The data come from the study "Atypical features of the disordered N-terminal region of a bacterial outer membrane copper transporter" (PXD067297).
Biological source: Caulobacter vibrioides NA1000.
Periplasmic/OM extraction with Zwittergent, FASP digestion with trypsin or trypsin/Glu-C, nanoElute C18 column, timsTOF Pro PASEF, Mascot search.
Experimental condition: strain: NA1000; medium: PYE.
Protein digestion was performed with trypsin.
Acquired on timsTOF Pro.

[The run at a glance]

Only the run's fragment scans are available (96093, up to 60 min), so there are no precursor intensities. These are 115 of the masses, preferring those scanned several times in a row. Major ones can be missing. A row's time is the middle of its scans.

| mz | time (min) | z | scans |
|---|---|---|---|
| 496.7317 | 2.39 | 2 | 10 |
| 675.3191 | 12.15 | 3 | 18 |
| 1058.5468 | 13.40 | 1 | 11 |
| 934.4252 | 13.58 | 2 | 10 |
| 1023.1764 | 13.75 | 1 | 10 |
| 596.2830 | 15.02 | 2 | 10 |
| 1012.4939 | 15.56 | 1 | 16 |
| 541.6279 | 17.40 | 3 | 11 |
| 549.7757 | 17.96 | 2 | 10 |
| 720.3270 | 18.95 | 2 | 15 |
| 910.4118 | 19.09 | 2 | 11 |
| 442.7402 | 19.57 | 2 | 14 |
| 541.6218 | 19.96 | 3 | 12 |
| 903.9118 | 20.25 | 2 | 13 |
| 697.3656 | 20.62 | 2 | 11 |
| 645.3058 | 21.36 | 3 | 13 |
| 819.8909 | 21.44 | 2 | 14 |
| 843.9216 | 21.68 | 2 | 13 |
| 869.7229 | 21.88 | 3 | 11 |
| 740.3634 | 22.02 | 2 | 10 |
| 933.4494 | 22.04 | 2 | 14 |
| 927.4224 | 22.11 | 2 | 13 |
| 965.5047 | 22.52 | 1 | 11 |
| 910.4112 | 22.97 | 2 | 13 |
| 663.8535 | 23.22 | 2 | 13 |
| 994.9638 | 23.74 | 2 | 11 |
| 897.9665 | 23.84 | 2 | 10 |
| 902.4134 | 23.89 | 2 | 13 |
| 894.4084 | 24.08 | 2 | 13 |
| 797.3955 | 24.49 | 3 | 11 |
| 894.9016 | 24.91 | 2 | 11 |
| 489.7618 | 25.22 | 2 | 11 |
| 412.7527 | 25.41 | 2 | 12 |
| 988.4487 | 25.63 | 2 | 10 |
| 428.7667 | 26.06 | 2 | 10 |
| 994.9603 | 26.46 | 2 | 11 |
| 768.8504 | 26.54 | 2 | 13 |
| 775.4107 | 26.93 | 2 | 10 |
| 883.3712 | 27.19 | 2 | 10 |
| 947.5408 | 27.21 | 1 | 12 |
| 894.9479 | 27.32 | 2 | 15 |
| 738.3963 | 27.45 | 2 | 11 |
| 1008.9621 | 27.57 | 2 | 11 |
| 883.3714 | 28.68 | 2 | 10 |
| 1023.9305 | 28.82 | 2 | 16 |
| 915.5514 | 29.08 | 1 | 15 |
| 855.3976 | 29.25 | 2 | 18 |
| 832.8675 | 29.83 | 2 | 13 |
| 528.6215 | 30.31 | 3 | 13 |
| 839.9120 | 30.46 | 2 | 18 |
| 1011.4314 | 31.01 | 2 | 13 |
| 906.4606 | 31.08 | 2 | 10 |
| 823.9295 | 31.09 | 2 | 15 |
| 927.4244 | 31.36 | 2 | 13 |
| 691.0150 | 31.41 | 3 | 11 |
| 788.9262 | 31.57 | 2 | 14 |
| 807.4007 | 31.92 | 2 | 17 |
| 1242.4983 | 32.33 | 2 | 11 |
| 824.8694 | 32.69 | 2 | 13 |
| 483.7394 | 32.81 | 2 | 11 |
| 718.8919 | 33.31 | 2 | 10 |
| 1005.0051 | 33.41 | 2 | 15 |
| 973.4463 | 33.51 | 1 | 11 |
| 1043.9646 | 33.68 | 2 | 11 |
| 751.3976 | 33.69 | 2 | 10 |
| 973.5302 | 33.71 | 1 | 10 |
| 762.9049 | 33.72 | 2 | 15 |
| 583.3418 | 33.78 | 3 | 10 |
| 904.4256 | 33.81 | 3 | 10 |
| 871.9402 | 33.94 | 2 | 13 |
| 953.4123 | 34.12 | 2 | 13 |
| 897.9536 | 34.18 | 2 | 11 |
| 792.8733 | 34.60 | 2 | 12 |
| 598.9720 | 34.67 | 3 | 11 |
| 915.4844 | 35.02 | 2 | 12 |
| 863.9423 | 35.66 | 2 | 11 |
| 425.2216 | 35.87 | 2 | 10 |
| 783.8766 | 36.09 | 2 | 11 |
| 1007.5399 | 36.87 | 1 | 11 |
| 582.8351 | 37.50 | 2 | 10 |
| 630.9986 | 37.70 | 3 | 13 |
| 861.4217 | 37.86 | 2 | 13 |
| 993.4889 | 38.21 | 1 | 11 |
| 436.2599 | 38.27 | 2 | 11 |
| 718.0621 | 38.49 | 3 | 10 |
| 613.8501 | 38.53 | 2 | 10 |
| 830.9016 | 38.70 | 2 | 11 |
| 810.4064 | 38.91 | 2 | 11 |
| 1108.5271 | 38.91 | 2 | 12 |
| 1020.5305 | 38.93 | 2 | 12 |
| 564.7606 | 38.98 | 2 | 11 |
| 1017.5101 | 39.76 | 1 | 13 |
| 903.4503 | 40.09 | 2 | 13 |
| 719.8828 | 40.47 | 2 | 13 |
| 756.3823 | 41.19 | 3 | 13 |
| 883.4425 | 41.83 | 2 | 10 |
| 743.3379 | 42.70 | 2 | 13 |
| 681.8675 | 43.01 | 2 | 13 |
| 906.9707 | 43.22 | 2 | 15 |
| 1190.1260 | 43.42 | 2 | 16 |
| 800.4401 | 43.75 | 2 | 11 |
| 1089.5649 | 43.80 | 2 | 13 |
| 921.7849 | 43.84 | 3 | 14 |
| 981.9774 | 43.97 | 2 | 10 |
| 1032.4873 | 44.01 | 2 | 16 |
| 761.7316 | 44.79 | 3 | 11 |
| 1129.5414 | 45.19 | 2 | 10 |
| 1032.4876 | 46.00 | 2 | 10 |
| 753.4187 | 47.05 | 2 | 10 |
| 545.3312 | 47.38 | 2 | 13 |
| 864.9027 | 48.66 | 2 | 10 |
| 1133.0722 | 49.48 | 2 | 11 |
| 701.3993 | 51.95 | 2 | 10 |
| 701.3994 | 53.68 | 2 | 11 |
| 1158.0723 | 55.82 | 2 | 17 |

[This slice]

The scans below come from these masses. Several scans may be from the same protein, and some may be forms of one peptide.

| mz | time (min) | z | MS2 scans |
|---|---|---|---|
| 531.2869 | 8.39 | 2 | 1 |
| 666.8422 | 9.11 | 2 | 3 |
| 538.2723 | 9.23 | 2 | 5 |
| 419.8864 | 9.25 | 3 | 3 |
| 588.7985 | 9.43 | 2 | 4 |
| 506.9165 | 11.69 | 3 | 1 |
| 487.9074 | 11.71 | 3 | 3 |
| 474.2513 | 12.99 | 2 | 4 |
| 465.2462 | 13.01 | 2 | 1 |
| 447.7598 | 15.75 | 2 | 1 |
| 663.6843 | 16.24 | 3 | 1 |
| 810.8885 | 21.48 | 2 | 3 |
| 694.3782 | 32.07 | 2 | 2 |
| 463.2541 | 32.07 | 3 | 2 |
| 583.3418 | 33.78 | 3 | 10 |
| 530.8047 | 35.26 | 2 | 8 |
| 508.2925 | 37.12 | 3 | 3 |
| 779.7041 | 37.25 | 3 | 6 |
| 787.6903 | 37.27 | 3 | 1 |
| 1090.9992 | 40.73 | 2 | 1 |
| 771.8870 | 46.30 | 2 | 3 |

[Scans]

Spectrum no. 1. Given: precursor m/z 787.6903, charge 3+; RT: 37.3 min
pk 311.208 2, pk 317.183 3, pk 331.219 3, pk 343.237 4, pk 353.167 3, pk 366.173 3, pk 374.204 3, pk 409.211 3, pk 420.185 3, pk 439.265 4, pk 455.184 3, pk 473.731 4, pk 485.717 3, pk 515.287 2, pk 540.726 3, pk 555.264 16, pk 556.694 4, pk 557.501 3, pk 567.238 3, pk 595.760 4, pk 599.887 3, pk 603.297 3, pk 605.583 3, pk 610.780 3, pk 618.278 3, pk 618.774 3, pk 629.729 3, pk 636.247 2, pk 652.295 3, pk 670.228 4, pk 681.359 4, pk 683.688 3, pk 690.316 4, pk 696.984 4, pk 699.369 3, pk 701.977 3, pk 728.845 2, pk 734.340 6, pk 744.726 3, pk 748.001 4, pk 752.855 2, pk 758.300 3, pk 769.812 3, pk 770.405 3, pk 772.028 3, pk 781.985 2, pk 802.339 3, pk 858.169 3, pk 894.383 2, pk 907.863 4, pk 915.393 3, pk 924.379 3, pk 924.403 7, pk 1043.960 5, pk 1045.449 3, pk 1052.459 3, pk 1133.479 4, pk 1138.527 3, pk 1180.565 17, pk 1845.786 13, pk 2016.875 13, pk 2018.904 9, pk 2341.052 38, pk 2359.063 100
Candidate: SGLSGLNEGDQVAYELEEDRR, carrying an aluminium ion in place of three protons (+23.958 Da) at an undetermined site, tentative
Source protein: Cold shock protein (cspC, D9HP82), if the peptide is right
Interpreted peaks: y17 = 2016.875, y18-NH3^2+ = 1043.960, y8 = 1133.479, y13^2+ = 802.339, y18^2+ = 1052.459, y7^2+ = 485.717, y8^2+ = 567.238, y10^2+ = 652.295, y18^3+ = 701.977, y6^2+ = 409.211, y2 = 331.219, b6 = 515.287

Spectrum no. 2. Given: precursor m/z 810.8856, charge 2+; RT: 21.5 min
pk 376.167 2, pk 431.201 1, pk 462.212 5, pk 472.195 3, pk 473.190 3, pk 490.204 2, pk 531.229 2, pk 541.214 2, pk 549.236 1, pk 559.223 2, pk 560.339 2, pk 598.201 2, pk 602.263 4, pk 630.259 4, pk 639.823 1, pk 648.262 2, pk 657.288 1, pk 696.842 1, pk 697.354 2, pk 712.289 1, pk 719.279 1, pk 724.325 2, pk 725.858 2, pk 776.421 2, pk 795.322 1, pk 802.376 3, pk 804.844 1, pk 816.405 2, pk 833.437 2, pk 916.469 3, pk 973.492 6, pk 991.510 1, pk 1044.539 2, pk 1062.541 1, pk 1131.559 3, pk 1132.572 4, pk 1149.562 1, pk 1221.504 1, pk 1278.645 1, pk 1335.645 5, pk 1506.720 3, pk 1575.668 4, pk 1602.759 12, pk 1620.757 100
Candidate: GGGGGGFS(-18.01)AGTGESGTGVVK, leaning; GGGGGGFSAGT(-18.01)GESGTGVVK, doubtful
Source protein: Cold shock protein (cspC, D9HP82)
Interpreted peaks, assuming the first: parent = 1620.757, y11-H2O = 973.492, y15 = 1335.645, a7 = 462.212, b9 = 630.259, y13 iso1 = 1132.572, y13 = 1131.559, y18 = 1506.720, parent-NH3^2+ = 802.376, y10-H2O = 916.469, b7-H2O = 472.195, y8 = 776.421, b8 = 559.223, y12-H2O = 1044.539, b7 = 490.204, y9-NH3 = 816.405, b8-H2O = 541.214, y9 = 833.437, a8 = 531.229, y6 = 560.339, y12 = 1062.541, y11 = 991.510, y16^2+ = 696.842, y14^2+ = 639.823, y14 = 1278.645

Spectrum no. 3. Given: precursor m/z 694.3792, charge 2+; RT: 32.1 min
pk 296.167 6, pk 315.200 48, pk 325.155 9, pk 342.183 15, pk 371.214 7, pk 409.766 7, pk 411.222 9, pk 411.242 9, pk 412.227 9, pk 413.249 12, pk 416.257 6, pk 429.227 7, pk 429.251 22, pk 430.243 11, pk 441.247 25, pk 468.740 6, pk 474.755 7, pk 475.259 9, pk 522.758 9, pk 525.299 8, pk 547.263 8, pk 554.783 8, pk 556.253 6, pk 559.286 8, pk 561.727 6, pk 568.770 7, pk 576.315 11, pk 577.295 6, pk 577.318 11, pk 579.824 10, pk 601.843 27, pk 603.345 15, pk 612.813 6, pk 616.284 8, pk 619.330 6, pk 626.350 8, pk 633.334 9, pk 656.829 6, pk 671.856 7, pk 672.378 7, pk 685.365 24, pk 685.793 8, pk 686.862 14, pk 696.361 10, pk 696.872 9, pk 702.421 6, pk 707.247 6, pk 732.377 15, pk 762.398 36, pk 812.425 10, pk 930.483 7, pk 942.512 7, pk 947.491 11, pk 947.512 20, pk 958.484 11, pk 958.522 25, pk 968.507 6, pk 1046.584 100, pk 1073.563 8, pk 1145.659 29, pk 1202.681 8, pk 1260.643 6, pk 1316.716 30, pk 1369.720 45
Candidate: ANGVVK(+57.02)WFNPAK, fairly confident
Source protein: Cold shock protein (cspC, D9HP82)
Interpreted peaks: y8 = 1046.584, y3 = 315.200, y6 = 762.398, y11 = 1316.716, y9 = 1145.659, y10^2+ = 601.843, b5 = 441.247, parent-H2O^2+ = 685.365, y4 = 429.251, y7 = 947.512, b4 = 342.183, y5 = 576.315, b7 = 812.425, b4-NH3 = 325.155, y4-NH3 = 412.227, y5-NH3 = 559.286, b6 = 626.350, b9 = 1073.563, y10 = 1202.681, y7-NH3 = 930.483, b11-NH3^2+ = 612.813, b10-NH3^2+ = 577.295

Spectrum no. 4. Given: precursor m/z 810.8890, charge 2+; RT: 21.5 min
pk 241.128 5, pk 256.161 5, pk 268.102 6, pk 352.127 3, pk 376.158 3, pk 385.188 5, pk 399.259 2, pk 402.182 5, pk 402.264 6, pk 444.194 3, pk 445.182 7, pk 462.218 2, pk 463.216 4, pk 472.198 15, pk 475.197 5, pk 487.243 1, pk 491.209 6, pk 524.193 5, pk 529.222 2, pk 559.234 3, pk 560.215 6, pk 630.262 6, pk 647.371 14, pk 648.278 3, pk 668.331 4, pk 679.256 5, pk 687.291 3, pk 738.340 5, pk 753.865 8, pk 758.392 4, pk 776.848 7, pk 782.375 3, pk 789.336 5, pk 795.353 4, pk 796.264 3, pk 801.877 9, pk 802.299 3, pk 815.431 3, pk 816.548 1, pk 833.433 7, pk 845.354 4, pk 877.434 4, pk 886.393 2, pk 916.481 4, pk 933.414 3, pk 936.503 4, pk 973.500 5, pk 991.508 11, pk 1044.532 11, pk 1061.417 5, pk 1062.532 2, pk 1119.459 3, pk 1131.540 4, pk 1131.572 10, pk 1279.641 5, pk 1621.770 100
Candidate: GGGGGGFSAGT(-18.01)GESGTGVVK, leaning; GGGGGGFSAGTGE(-18.01)SGTGVVK, doubtful; GGGGGGFS(-18.01)AGTGESGTGVVK, doubtful
Source protein: Cold shock protein (cspC, D9HP82)
Interpreted peaks, assuming the first: b7-H2O = 472.198, y7 = 647.371, y12 = 1044.532, y13 = 1131.572, parent-H2O^2+ = 801.877, y18^2+ = 753.865, y9 = 833.433, y4 = 402.264, b5-H2O = 268.102, b9-H2O = 630.262, b14 = 1061.417, y11 = 973.500, y15^2+ = 668.331, b12 = 845.354, y8-H2O = 758.392, y10 = 916.481, y19^2+ = 782.375, y9-H2O = 815.431, b10-H2O = 687.291, b8-H2O = 559.234, b9 = 648.278, y11^2+ = 487.243

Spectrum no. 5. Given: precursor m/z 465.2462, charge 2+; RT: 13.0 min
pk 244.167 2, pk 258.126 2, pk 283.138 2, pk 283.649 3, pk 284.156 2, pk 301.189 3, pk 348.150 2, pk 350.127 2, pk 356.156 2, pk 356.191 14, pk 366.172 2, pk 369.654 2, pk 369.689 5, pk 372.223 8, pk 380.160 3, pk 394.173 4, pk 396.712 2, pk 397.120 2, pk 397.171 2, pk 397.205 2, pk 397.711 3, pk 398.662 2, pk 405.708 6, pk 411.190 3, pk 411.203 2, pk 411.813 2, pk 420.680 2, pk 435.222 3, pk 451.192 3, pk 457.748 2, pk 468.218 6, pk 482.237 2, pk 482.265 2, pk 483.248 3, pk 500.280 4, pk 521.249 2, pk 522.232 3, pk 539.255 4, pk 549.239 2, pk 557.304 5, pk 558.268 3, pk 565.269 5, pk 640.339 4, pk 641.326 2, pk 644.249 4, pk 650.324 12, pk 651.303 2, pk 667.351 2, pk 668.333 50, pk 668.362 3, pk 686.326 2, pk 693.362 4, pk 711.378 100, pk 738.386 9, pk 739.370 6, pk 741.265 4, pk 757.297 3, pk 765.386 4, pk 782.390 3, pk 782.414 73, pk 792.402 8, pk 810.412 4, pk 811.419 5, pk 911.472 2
Candidate: FAAT(-18.01)GQAGPK, fairly confident
Source protein: ExbD-family protein (CCNA_00324, A0A0H3C4A4)
Interpreted peaks: y8 = 711.378, y9 = 782.414, y8^2+ = 356.191, y4 = 372.223, y6 = 557.304, y7 = 640.339, y8-H2O = 693.362, y9-NH3 = 765.386, y5 = 500.280, y3 = 301.189, b6 = 558.268, y5-NH3 = 483.248, y3-NH3 = 284.156, y2 = 244.167, b8 = 686.326, internal AAT(-18.01)G = 283.138

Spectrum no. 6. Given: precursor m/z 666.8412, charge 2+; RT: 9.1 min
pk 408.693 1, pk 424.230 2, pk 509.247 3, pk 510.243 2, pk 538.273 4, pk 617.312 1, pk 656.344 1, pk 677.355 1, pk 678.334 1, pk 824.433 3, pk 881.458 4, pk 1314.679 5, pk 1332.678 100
Candidate: VTGH(+57.02)GPAPAGGGAAR, tentative
Source protein: Cold shock protein (cspC, D9HP82), if the peptide is right
Interpreted peaks: parent = 1332.678, y12^2+ = 538.273, y11 = 881.458, y10 = 824.433, b5 = 509.247, y14^2+ = 617.312, y8 = 656.344

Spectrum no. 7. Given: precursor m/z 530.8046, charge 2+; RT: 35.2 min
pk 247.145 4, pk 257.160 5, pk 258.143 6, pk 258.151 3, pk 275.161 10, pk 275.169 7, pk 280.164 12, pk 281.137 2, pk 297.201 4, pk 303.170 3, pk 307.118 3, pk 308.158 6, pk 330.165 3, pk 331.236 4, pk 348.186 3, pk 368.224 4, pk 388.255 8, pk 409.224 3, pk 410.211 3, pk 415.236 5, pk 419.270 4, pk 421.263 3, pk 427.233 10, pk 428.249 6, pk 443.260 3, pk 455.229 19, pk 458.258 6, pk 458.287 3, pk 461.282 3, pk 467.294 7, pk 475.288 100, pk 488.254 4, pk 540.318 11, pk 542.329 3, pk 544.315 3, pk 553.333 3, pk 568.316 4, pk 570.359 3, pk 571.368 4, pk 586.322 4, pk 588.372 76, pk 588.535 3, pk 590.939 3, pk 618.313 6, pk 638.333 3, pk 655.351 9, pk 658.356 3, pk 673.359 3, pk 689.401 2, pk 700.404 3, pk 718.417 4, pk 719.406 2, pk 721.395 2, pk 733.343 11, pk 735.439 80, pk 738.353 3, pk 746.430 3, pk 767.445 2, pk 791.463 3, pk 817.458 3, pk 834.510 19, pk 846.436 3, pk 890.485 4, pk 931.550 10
Candidate: EPVFISIQK, confident
Source protein: ExbD-family protein (CCNA_00324, A0A0H3C4A4)
Interpreted peaks: y4 = 475.288, y6 = 735.439, y5 = 588.372, b4-H2O = 455.229, y7 = 834.510, y8 = 931.550, b6-H2O = 655.351, y3 = 388.255, y2 = 275.169, b3-H2O = 308.158, y2-NH3 = 258.143, y4-NH3 = 458.258, y2-H2O = 257.160, y6-NH3 = 718.417, b5-H2O = 568.316, internal VF = 247.145, b5 = 586.322, y6^2+ = 368.224, internal PVFIS = 544.315, y5-H2O = 570.359, b6 = 673.359

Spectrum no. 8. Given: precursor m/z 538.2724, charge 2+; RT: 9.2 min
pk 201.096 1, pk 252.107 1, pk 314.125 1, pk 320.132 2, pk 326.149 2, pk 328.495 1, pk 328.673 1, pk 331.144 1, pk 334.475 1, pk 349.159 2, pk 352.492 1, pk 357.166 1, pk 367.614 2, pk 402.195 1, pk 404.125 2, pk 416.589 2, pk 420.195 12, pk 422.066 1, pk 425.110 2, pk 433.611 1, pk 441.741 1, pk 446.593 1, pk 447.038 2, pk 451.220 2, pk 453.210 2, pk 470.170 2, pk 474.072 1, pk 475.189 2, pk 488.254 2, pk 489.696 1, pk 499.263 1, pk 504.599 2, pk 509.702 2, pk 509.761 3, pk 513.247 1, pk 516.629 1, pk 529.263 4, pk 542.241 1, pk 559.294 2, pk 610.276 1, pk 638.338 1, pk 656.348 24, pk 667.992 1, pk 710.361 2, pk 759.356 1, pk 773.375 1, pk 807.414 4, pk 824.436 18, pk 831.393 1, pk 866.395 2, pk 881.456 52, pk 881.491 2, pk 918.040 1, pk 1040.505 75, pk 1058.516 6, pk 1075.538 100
Candidate: GHGPAPAGGGAAR, confident
Source protein: Cold shock protein (cspC, D9HP82)
Interpreted peaks: parent = 1075.538, y11 = 881.456, y8 = 656.348, y10 = 824.436, b5 = 420.195, parent-H2O^2+ = 529.263, y10-NH3 = 807.414, y12^2+ = 509.761, y9-NH3 = 710.361, y7 = 559.294, b4 = 349.159, y6 = 488.254, b12^2+ = 451.220, y8^2+ = 328.673, b3 = 252.107, b5-H2O = 402.195, b10 = 759.356

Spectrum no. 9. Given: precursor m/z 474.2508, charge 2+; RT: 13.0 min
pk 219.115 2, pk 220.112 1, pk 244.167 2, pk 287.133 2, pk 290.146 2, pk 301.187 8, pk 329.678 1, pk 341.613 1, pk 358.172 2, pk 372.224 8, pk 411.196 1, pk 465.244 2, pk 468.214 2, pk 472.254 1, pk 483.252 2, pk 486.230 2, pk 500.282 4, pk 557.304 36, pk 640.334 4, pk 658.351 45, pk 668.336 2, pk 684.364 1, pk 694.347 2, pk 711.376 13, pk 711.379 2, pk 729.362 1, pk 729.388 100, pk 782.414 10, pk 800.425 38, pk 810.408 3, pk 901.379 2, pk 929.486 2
Compared with scan 5, the neutral mass is about 18.01 Da heavier. The peaks in common include that scan's y2, y3, y4, y5 and y6. Moved by the same mass: scan 5's y7 to 658.351, y8 to 729.388, y9 to 800.425.
Candidate: FAATGQAGPK, confident
Source protein: ExbD-family protein (CCNA_00324, A0A0H3C4A4)
Interpreted peaks: y8 = 729.388, y7 = 658.351, y9 = 800.425, y6 = 557.304, y9-H2O = 782.414, y3 = 301.187, y4 = 372.224, y5 = 500.282, y7-H2O = 640.334, y8-H2O = 711.379, y2 = 244.167, b3 = 290.146, b2 = 219.115, internal ATGQ = 358.172, parent-H2O^2+ = 465.244, y5-NH3 = 483.252, internal TGQ = 287.133, y7^2+ = 329.678

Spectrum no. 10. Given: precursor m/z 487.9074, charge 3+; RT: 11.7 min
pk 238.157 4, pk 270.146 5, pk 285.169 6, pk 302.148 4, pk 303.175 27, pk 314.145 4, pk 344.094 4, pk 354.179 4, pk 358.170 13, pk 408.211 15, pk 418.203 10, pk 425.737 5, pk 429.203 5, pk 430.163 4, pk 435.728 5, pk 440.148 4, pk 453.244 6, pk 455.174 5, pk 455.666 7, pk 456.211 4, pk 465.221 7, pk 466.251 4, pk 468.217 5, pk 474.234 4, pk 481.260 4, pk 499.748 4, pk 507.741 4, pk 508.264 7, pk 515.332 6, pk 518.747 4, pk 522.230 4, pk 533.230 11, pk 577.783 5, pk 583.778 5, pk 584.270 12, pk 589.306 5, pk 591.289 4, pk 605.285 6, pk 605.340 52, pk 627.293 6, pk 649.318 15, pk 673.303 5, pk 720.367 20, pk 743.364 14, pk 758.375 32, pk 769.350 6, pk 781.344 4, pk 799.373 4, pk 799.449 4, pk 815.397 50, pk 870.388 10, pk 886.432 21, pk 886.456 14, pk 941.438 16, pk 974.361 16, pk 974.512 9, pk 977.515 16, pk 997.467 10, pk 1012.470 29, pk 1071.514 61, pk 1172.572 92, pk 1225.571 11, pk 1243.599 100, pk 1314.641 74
Against scan 9, this peptide measures about 514.21 Da heavier. Shifted by that mass: scan 9's y2 to 758.375 (y6 here), y3 to 815.397 (y7 here), y4 to 886.432 (y8 here), y6 to 1071.514 (y10 here), y7 to 1172.572 (y11 here).
Candidate: FAATGQAGPKDDQR, confident
Source protein: ExbD-family protein (CCNA_00324, A0A0H3C4A4)
Interpreted peaks: y12 = 1243.599, y11 = 1172.572, y13 = 1314.641, y10 = 1071.514, y7 = 815.397, y6 = 758.375, y2 = 303.175, y8 = 886.432, internal ATGQ = 358.170, y4 = 533.230, y3 = 418.203, y9-NH3 = 997.467, y11-H2O^2+ = 577.783, internal QAGP = 354.179, internal GQAG = 314.145

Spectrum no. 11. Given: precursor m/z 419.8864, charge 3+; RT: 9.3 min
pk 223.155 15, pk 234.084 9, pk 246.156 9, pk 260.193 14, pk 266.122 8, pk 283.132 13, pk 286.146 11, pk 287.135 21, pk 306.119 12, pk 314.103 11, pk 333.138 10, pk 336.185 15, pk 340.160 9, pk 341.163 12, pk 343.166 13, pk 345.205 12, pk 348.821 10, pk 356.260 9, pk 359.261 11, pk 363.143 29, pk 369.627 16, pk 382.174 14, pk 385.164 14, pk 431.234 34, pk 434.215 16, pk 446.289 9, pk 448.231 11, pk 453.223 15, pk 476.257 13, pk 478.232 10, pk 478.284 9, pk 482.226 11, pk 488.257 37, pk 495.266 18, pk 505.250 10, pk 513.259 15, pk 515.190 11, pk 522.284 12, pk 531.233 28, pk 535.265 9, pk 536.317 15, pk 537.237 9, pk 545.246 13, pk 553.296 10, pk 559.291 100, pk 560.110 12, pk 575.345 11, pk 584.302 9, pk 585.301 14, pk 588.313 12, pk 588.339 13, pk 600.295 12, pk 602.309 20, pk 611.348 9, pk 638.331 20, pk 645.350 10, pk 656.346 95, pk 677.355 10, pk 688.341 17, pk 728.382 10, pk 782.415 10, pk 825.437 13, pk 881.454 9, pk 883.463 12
Relative to scan 8, the neutral mass is about 182.11 Da heavier. Shared peaks include scan 8's y6, y7, y8 and y11. Moved by the same mass: scan 8's b3 to 434.215 (b5 here), b5 to 602.309 (b7 here).
Candidate: VT(-18.01)GHGPAPAGGGAAR, fairly confident
Source protein: Cold shock protein (cspC, D9HP82)
Interpreted peaks: y7 = 559.291, y8 = 656.346, y6 = 488.257, y5 = 431.234, b7 = 602.309, b5 = 434.215, b6-H2O = 513.259, b7-H2O = 584.302, y2 = 246.156, y11 = 881.454, internal PAGGG = 340.160

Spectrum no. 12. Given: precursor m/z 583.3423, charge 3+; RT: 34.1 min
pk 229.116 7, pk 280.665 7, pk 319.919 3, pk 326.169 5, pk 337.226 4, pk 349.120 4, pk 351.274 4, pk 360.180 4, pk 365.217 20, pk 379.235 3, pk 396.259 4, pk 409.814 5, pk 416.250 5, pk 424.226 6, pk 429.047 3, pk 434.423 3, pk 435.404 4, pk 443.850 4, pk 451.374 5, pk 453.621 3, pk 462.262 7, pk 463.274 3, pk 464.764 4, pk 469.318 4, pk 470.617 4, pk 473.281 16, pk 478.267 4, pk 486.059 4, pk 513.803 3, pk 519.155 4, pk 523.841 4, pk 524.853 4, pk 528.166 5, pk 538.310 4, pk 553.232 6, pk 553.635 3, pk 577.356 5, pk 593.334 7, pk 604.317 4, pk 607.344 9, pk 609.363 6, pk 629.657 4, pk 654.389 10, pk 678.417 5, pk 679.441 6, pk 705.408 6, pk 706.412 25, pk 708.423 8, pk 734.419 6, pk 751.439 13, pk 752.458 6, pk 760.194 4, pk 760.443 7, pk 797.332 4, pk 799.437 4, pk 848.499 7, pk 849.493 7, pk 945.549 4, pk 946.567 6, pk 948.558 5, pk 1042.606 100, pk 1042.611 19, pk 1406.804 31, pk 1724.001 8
Candidate: IDLPPAVPPPPNAPKPK, confident
Source protein: ExbD-family protein (CCNA_00324, A0A0H3C4A4)
Interpreted peaks: y10 = 1042.606, y14 = 1406.804, b7 = 706.412, internal PPAV = 365.217, y9^2+ = 473.281, y7 = 751.439, y6 = 654.389, b6 = 607.344, y15^2+ = 760.443, b2 = 229.116, y8 = 848.499, y7-NH3 = 734.419, internal DLP = 326.169, a7 = 678.417, y4 = 469.318, y9-NH3^2+ = 464.764, y9 = 945.549, internal LPPA = 379.235

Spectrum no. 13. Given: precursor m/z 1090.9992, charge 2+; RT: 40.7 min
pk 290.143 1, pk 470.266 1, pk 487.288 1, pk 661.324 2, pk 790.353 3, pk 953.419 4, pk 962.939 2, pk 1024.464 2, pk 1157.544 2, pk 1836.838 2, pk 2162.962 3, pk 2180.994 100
Candidate: SGLSGLNEGDQVAYELEEDR, fairly confident
Source protein: Cold shock protein (cspC, D9HP82)
Interpreted peaks: parent = 2180.994, y7 = 953.419, y6 = 790.353, y16 = 1836.838, y5 = 661.324, y8 = 1024.464, b12 = 1157.544, y2 = 290.143

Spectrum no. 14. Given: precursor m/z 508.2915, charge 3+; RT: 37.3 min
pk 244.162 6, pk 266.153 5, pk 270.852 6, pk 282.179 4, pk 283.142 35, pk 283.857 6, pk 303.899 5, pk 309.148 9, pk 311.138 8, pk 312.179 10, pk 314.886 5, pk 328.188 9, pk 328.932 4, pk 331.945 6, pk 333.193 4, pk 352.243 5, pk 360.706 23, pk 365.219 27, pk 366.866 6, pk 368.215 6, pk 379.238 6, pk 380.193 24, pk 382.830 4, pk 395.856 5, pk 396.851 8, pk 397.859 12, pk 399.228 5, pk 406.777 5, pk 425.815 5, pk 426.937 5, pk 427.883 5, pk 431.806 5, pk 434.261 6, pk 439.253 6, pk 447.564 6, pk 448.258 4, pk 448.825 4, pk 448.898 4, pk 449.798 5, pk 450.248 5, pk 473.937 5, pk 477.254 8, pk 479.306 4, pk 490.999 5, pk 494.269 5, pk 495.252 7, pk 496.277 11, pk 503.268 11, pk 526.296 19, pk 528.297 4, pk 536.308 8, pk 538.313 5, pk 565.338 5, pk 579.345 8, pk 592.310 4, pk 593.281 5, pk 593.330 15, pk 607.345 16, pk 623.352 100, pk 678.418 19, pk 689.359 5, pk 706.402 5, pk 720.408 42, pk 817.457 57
Compared with scan 12, this peptide measures about 225.15 Da lighter. Recurring here: scan 12's b6. Shifted by that mass, divided by the ion's charge: scan 12's y4 to 244.162 (y2 here), y7 to 526.296 (y5 here), y8 to 623.352 (y6 here), y9 to 720.408 (y7 here), y9^2+ to 360.706 (y7^2+ here).
Candidate: IDLPPAVPPPPNAPK, confident
Source protein: ExbD-family protein (CCNA_00324, A0A0H3C4A4)
Interpreted peaks: y6 = 623.352, y8 = 817.457, y7 = 720.408, internal PNA = 283.142, internal PPAV = 365.219, internal PPNA = 380.193, y7^2+ = 360.706, y5 = 526.296, b6 = 607.345, y6^2+ = 312.179, b5 = 536.308, b4 = 439.253, y2 = 244.162, y9-NH3^2+ = 450.248

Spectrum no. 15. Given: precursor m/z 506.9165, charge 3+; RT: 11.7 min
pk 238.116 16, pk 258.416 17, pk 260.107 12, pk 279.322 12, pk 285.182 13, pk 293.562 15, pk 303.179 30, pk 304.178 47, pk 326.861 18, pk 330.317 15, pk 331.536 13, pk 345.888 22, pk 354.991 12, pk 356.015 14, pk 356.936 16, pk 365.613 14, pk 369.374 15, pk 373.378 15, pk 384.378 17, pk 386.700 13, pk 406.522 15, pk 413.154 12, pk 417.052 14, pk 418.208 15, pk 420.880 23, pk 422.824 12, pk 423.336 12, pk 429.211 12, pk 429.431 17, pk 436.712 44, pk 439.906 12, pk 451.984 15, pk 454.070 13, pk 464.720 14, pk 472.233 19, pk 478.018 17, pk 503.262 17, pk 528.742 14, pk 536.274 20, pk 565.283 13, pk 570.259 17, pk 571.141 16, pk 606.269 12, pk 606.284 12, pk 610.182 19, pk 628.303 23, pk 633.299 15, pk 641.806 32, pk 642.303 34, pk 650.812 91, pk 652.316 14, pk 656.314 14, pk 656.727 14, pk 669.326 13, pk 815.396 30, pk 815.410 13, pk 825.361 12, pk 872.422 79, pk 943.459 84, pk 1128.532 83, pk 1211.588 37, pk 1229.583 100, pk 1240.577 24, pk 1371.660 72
Compared with scan 10, this peptide measures about 57.03 Da heavier. The peaks in common include scan 10's y2 and y3. Shifted by that mass: that scan's y6 to 815.396, y7 to 872.422, y8 to 943.459, y10 to 1128.532, y11 to 1229.583.
Candidate: FAATGQAGPK(+57.02)DDQR, leaning
Source protein: ExbD-family protein (CCNA_00324, A0A0H3C4A4), if the peptide is right
Interpreted peaks: y11 = 1229.583, y12^2+ = 650.812, y8 = 943.459, y10 = 1128.532, y7 = 872.422, y13 = 1371.660, y7^2+ = 436.712, y11-H2O = 1211.588, y12-NH3^2+ = 642.303, y12-H2O^2+ = 641.806, y6 = 815.396, y2 = 303.179, y8^2+ = 472.233, y3 = 418.208, y11-H2O^2+ = 606.284

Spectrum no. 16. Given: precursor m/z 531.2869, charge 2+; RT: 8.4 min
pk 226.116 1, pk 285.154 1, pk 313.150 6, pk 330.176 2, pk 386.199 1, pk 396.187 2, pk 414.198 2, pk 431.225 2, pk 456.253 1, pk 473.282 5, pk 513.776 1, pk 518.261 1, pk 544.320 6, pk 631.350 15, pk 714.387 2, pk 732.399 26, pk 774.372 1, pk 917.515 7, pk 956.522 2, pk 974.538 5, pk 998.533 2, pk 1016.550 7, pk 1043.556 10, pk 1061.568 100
Candidate: SGK(+57.02)TSAGQLR, fairly confident
Source protein: Cold shock protein (cspC, D9HP82)
Interpreted peaks: parent = 1061.568, y7 = 732.399, y6 = 631.350, y8 = 917.515, b3-NH3 = 313.150, y5 = 544.320, y9 = 974.538, y4 = 473.282, y7-H2O = 714.387, b3 = 330.176, y9-H2O = 956.522, b4-NH3 = 414.198, b4 = 431.225, y4-NH3 = 456.253, b8 = 774.372, b5 = 518.261

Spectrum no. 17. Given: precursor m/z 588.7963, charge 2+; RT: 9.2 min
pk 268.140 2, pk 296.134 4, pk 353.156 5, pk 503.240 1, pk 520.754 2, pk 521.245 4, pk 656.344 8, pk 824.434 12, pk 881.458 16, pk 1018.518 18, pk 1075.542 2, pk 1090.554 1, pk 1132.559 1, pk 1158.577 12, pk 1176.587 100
Against scan 8, this peptide measures about 101.05 Da heavier. Shared peaks include scan 8's y8, y10 and y11. Shifted by that mass: scan 8's b3 to 353.156 (b4 here), b5 to 521.245 (b6 here).
Candidate: TGHGPAPAGGGAAR, fairly confident
Source protein: Cold shock protein (cspC, D9HP82)
Interpreted peaks: parent = 1176.587, y12 = 1018.518, y11 = 881.458, y10 = 824.434, y8 = 656.344, b4 = 353.156, b3 = 296.134, b6 = 521.245, y13 = 1075.542, a3 = 268.140, b6-H2O = 503.240

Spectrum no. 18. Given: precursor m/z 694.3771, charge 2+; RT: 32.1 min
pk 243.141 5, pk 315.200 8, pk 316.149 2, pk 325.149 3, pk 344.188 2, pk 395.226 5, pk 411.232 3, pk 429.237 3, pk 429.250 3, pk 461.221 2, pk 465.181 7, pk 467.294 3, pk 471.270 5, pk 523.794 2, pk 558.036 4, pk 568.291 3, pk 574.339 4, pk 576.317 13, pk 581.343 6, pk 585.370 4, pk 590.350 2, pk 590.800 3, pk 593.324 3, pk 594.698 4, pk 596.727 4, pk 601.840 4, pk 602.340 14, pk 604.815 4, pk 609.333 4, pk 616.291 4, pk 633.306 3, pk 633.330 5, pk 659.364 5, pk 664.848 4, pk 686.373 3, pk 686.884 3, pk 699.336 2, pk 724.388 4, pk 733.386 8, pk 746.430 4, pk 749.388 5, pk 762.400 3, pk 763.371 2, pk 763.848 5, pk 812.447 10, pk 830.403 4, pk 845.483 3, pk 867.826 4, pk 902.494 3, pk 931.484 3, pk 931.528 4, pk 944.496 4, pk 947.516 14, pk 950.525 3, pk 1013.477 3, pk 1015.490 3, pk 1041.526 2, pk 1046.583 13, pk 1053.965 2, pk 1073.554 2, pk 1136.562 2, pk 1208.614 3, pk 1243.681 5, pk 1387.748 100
The same precursor as scan 3 and at about the same time. Shared peaks include that scan's b9, y3, y4, y5, y6, y7, y8 and y10^2+.
Candidate: ANGVVK(+57.02)WFNPAK, fairly confident
Source protein: Cold shock protein (cspC, D9HP82)
Interpreted peaks: parent = 1387.748, y7 = 947.516, y5 = 576.317, y8 = 1046.583, b7 = 812.447, y3 = 315.200, y10^2+ = 601.840, b6-NH3 = 609.333, y4 = 429.250, y6 = 762.400, b4-NH3 = 325.149, y10-NH3^2+ = 593.324, y8^2+ = 523.794, b9 = 1073.554

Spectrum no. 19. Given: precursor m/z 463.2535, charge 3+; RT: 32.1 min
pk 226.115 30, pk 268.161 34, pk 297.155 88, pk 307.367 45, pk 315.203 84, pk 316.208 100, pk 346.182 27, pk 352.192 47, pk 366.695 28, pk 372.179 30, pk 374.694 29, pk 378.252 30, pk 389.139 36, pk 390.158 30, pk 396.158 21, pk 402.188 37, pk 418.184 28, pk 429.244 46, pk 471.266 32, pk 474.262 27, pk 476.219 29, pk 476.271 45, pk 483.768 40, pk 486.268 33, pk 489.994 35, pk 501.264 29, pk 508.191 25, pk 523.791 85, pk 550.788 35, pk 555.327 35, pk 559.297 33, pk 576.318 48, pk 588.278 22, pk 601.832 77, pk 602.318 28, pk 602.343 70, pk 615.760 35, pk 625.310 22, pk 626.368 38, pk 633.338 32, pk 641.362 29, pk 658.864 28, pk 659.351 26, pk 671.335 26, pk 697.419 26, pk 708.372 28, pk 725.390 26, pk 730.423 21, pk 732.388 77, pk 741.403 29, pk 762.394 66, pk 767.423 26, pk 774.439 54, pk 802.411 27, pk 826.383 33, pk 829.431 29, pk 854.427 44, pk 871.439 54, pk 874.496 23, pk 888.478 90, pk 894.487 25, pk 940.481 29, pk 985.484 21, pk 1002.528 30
Same neutral mass as scan 18, at another charge and at about the same time. Shared peaks include scan 18's y3, y4, y5, y6, y8^2+ and y10^2+.
Candidate: ANGVVK(+57.02)WFNPAK, fairly confident
Source protein: Cold shock protein (cspC, D9HP82)
Interpreted peaks: y8^2+ = 523.791, y3 = 315.203, y10^2+ = 601.832, y6 = 762.394, y5 = 576.318, y4 = 429.244, b6 = 626.368, y5-NH3 = 559.297, y11^2+ = 658.864, y7^2+ = 474.262

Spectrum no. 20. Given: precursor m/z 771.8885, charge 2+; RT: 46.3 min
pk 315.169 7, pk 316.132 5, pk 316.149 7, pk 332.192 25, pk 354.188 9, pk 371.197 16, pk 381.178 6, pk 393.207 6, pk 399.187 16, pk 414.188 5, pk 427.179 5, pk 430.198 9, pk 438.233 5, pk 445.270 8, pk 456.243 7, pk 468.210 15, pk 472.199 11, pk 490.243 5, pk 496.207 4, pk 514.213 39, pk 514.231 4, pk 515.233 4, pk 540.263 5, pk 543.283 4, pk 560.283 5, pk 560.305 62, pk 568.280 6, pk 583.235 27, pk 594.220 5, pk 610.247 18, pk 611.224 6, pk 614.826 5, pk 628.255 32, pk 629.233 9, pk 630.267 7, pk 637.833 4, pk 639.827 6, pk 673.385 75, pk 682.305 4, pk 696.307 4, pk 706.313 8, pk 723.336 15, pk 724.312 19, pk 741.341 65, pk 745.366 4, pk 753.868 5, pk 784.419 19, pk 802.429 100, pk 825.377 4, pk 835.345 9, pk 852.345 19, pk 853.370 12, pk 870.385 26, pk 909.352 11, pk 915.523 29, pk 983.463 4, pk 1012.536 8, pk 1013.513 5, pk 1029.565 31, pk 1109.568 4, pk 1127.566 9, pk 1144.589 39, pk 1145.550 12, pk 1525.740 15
Candidate: (-17.03)-QSSLDNLEIDLNAK, confident
Source protein: ExbD-family protein (CCNA_00324, A0A0H3C4A4)
Interpreted peaks: y7 = 802.429, y6 = 673.385, b7 = 741.341, y5 = 560.305, y10 = 1144.589, b5 = 514.213, b6 = 628.255, y9 = 1029.565, y8 = 915.523, b8 = 870.385, y3 = 332.192, b7-NH3 = 724.312, y7-H2O = 784.419, b6-H2O = 610.247, b4 = 399.187, b7-H2O = 723.336, b8-NH3 = 853.370, y10-NH3 = 1127.566, y4 = 445.270, y9-NH3 = 1012.536, internal SLD = 316.149, y3-NH3 = 315.169, internal LDNL = 456.243, y7-NH3^2+ = 393.207, b6-NH3 = 611.224, b4-H2O = 381.178, y5-NH3 = 543.283, b5-H2O = 496.207, b9 = 983.463

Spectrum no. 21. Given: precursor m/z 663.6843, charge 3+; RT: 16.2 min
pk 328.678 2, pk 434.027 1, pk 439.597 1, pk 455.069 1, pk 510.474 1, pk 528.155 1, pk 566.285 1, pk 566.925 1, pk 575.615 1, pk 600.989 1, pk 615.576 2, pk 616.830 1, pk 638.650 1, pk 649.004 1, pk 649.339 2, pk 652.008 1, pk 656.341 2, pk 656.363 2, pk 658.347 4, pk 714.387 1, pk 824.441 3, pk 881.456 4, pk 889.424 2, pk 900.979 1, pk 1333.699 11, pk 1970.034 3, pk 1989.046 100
Compared with scan 17, the neutral mass is about 812.45 Da heavier. Recurring here: scan 17's y8, y10 and y11. Moved by the same mass: scan 17's b6 to 1333.699 (b14 here).
Candidate: TSAGQLRVTGHGPAPAGGGAAR, tentative
Source protein: Cold shock protein (cspC, D9HP82), if the peptide is right
Interpreted peaks: b14 = 1333.699, b14-H2O^2+ = 658.347, y11 = 881.456, y10 = 824.441, y8^2+ = 328.678, y8 = 656.341, b7 = 714.387, y20^2+ = 900.979, y20^3+ = 600.989

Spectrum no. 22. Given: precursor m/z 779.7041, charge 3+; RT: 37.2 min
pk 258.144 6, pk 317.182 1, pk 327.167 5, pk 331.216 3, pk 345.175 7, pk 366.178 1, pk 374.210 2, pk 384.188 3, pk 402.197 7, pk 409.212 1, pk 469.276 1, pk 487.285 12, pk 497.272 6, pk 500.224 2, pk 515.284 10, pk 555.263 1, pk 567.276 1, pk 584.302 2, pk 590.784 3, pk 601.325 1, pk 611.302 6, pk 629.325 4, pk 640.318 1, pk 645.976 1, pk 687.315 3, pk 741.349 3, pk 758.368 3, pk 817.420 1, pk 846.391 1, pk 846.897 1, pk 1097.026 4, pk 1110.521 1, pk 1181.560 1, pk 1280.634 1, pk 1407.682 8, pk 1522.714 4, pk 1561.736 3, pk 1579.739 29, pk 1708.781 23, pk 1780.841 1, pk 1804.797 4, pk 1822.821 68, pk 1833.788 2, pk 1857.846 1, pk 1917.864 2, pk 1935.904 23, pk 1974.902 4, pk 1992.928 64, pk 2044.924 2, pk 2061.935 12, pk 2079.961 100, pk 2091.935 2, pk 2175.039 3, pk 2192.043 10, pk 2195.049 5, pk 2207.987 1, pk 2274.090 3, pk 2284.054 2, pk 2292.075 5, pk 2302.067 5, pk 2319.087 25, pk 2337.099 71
Candidate: SGLSGLNEGDQVAYELEEDRR, confident
Source protein: Cold shock protein (cspC, D9HP82)
Interpreted peaks: y18 = 2079.961, parent = 2337.099, y15 = 1822.821, y17 = 1992.928, y13 = 1579.739, y16 = 1935.904, y14 = 1708.781, a6 = 487.285, y18-H2O = 2061.935, b6 = 515.284, y11 = 1407.682, b4 = 345.175, b5 = 402.197, b3 = 258.144, b6-H2O = 497.272, b4-H2O = 327.167, y12 = 1522.714, b7 = 629.325, y17-H2O = 1974.902, y15-H2O = 1804.797, y19^2+ = 1097.026, y19-H2O = 2175.039, b8 = 758.368, b8-NH3 = 741.349, b5-H2O = 384.188, y9^2+ = 590.784, y13-H2O = 1561.736, y6^2+ = 409.212, y10^2+ = 640.318, a4 = 317.182, y6 = 817.420, y8^2+ = 555.263

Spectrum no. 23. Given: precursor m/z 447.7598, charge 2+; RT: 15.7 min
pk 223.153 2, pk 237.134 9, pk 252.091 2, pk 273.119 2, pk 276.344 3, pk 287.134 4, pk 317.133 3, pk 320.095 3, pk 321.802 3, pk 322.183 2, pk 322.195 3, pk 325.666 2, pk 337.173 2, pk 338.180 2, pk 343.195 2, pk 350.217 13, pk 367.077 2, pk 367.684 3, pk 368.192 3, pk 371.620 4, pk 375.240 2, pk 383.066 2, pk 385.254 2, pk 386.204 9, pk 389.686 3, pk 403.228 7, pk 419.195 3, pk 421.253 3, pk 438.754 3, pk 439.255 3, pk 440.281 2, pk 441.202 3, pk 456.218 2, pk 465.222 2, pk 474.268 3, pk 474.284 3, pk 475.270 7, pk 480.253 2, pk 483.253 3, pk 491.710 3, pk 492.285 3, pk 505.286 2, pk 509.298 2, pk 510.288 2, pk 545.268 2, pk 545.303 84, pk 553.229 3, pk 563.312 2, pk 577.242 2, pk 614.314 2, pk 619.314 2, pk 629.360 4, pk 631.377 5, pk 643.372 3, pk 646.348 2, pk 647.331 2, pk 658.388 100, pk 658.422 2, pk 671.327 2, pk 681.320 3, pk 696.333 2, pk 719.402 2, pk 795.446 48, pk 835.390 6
Candidate: VHIAAVER, confident
Source protein: Cold shock protein (cspC, D9HP82)
Interpreted peaks: y6 = 658.388, y5 = 545.303, y7 = 795.446, b3 = 350.217, b2 = 237.134, y3-NH3 = 386.204, y3 = 403.228, y2-NH3 = 287.134, b5 = 492.285, b4 = 421.253, parent-H2O^2+ iso1 = 439.255, y4 = 474.268, parent-H2O^2+ = 438.754, b5-H2O = 474.284, internal HIA = 322.183

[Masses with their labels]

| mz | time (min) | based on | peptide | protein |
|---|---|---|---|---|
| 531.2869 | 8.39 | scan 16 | SGK(+57.02)TSAGQLR | cspC |
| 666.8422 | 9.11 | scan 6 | VTGH(+57.02)GPAPAGGGAAR (only a guess) | cspC, if the peptide is right |
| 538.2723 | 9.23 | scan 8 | GHGPAPAGGGAAR | cspC |
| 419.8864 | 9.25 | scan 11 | VT(-18.01)GHGPAPAGGGAAR | cspC |
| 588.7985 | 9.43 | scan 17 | TGHGPAPAGGGAAR | cspC |
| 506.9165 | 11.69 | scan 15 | FAATGQAGPK(+57.02)DDQR (uncertain) | ExbD-family protein (A0A0H3C4A4), if the peptide is right |
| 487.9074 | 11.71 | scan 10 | FAATGQAGPKDDQR | ExbD-family protein (A0A0H3C4A4) |
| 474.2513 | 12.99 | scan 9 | FAATGQAGPK | ExbD-family protein (A0A0H3C4A4) |
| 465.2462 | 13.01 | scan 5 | FAAT(-18.01)GQAGPK | ExbD-family protein (A0A0H3C4A4) |
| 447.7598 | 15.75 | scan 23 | VHIAAVER | cspC |
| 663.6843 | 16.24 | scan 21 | TSAGQLRVTGHGPAPAGGGAAR (uncertain) | cspC, if the peptide is right |
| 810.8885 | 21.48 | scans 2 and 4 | GGGGGGFS(-18.01)AGTGESGTGVVK (site uncertain) | cspC |
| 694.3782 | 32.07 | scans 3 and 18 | ANGVVK(+57.02)WFNPAK | cspC |
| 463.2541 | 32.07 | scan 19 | ANGVVK(+57.02)WFNPAK | cspC |
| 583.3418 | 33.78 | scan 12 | IDLPPAVPPPPNAPKPK | ExbD-family protein (A0A0H3C4A4) |
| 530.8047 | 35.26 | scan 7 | EPVFISIQK | ExbD-family protein (A0A0H3C4A4) |
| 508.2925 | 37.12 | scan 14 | IDLPPAVPPPPNAPK | ExbD-family protein (A0A0H3C4A4) |
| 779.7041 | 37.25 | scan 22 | SGLSGLNEGDQVAYELEEDRR | cspC |
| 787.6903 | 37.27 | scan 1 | SGLSGLNEGDQVAYELEEDRR plus an aluminium ion in place of three protons (+23.958 Da), site not determined (only a guess) | cspC, if the peptide is right |
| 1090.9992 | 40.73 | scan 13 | SGLSGLNEGDQVAYELEEDR | cspC |
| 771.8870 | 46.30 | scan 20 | (-17.03)-QSSLDNLEIDLNAK | ExbD-family protein (A0A0H3C4A4) |

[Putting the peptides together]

- Scans 2, 3, 4, 8, 11, 13, 16, 17, 18, 19, 22 and 23: 9 peptides of Cold shock protein (cspC, D9HP82). These scans cover residues 2-13, 29-82 and 95-114 of its 176 residues. Scans 1, 6 and 21 may belong here too.
- Scans 5, 7, 9, 10, 12, 14 and 20: 6 peptides of ExbD-family protein (CCNA_00324, A0A0H3C4A4). These scans cover residues 53-78 and 88-115 of its 152 residues. Scan 15 may belong here too.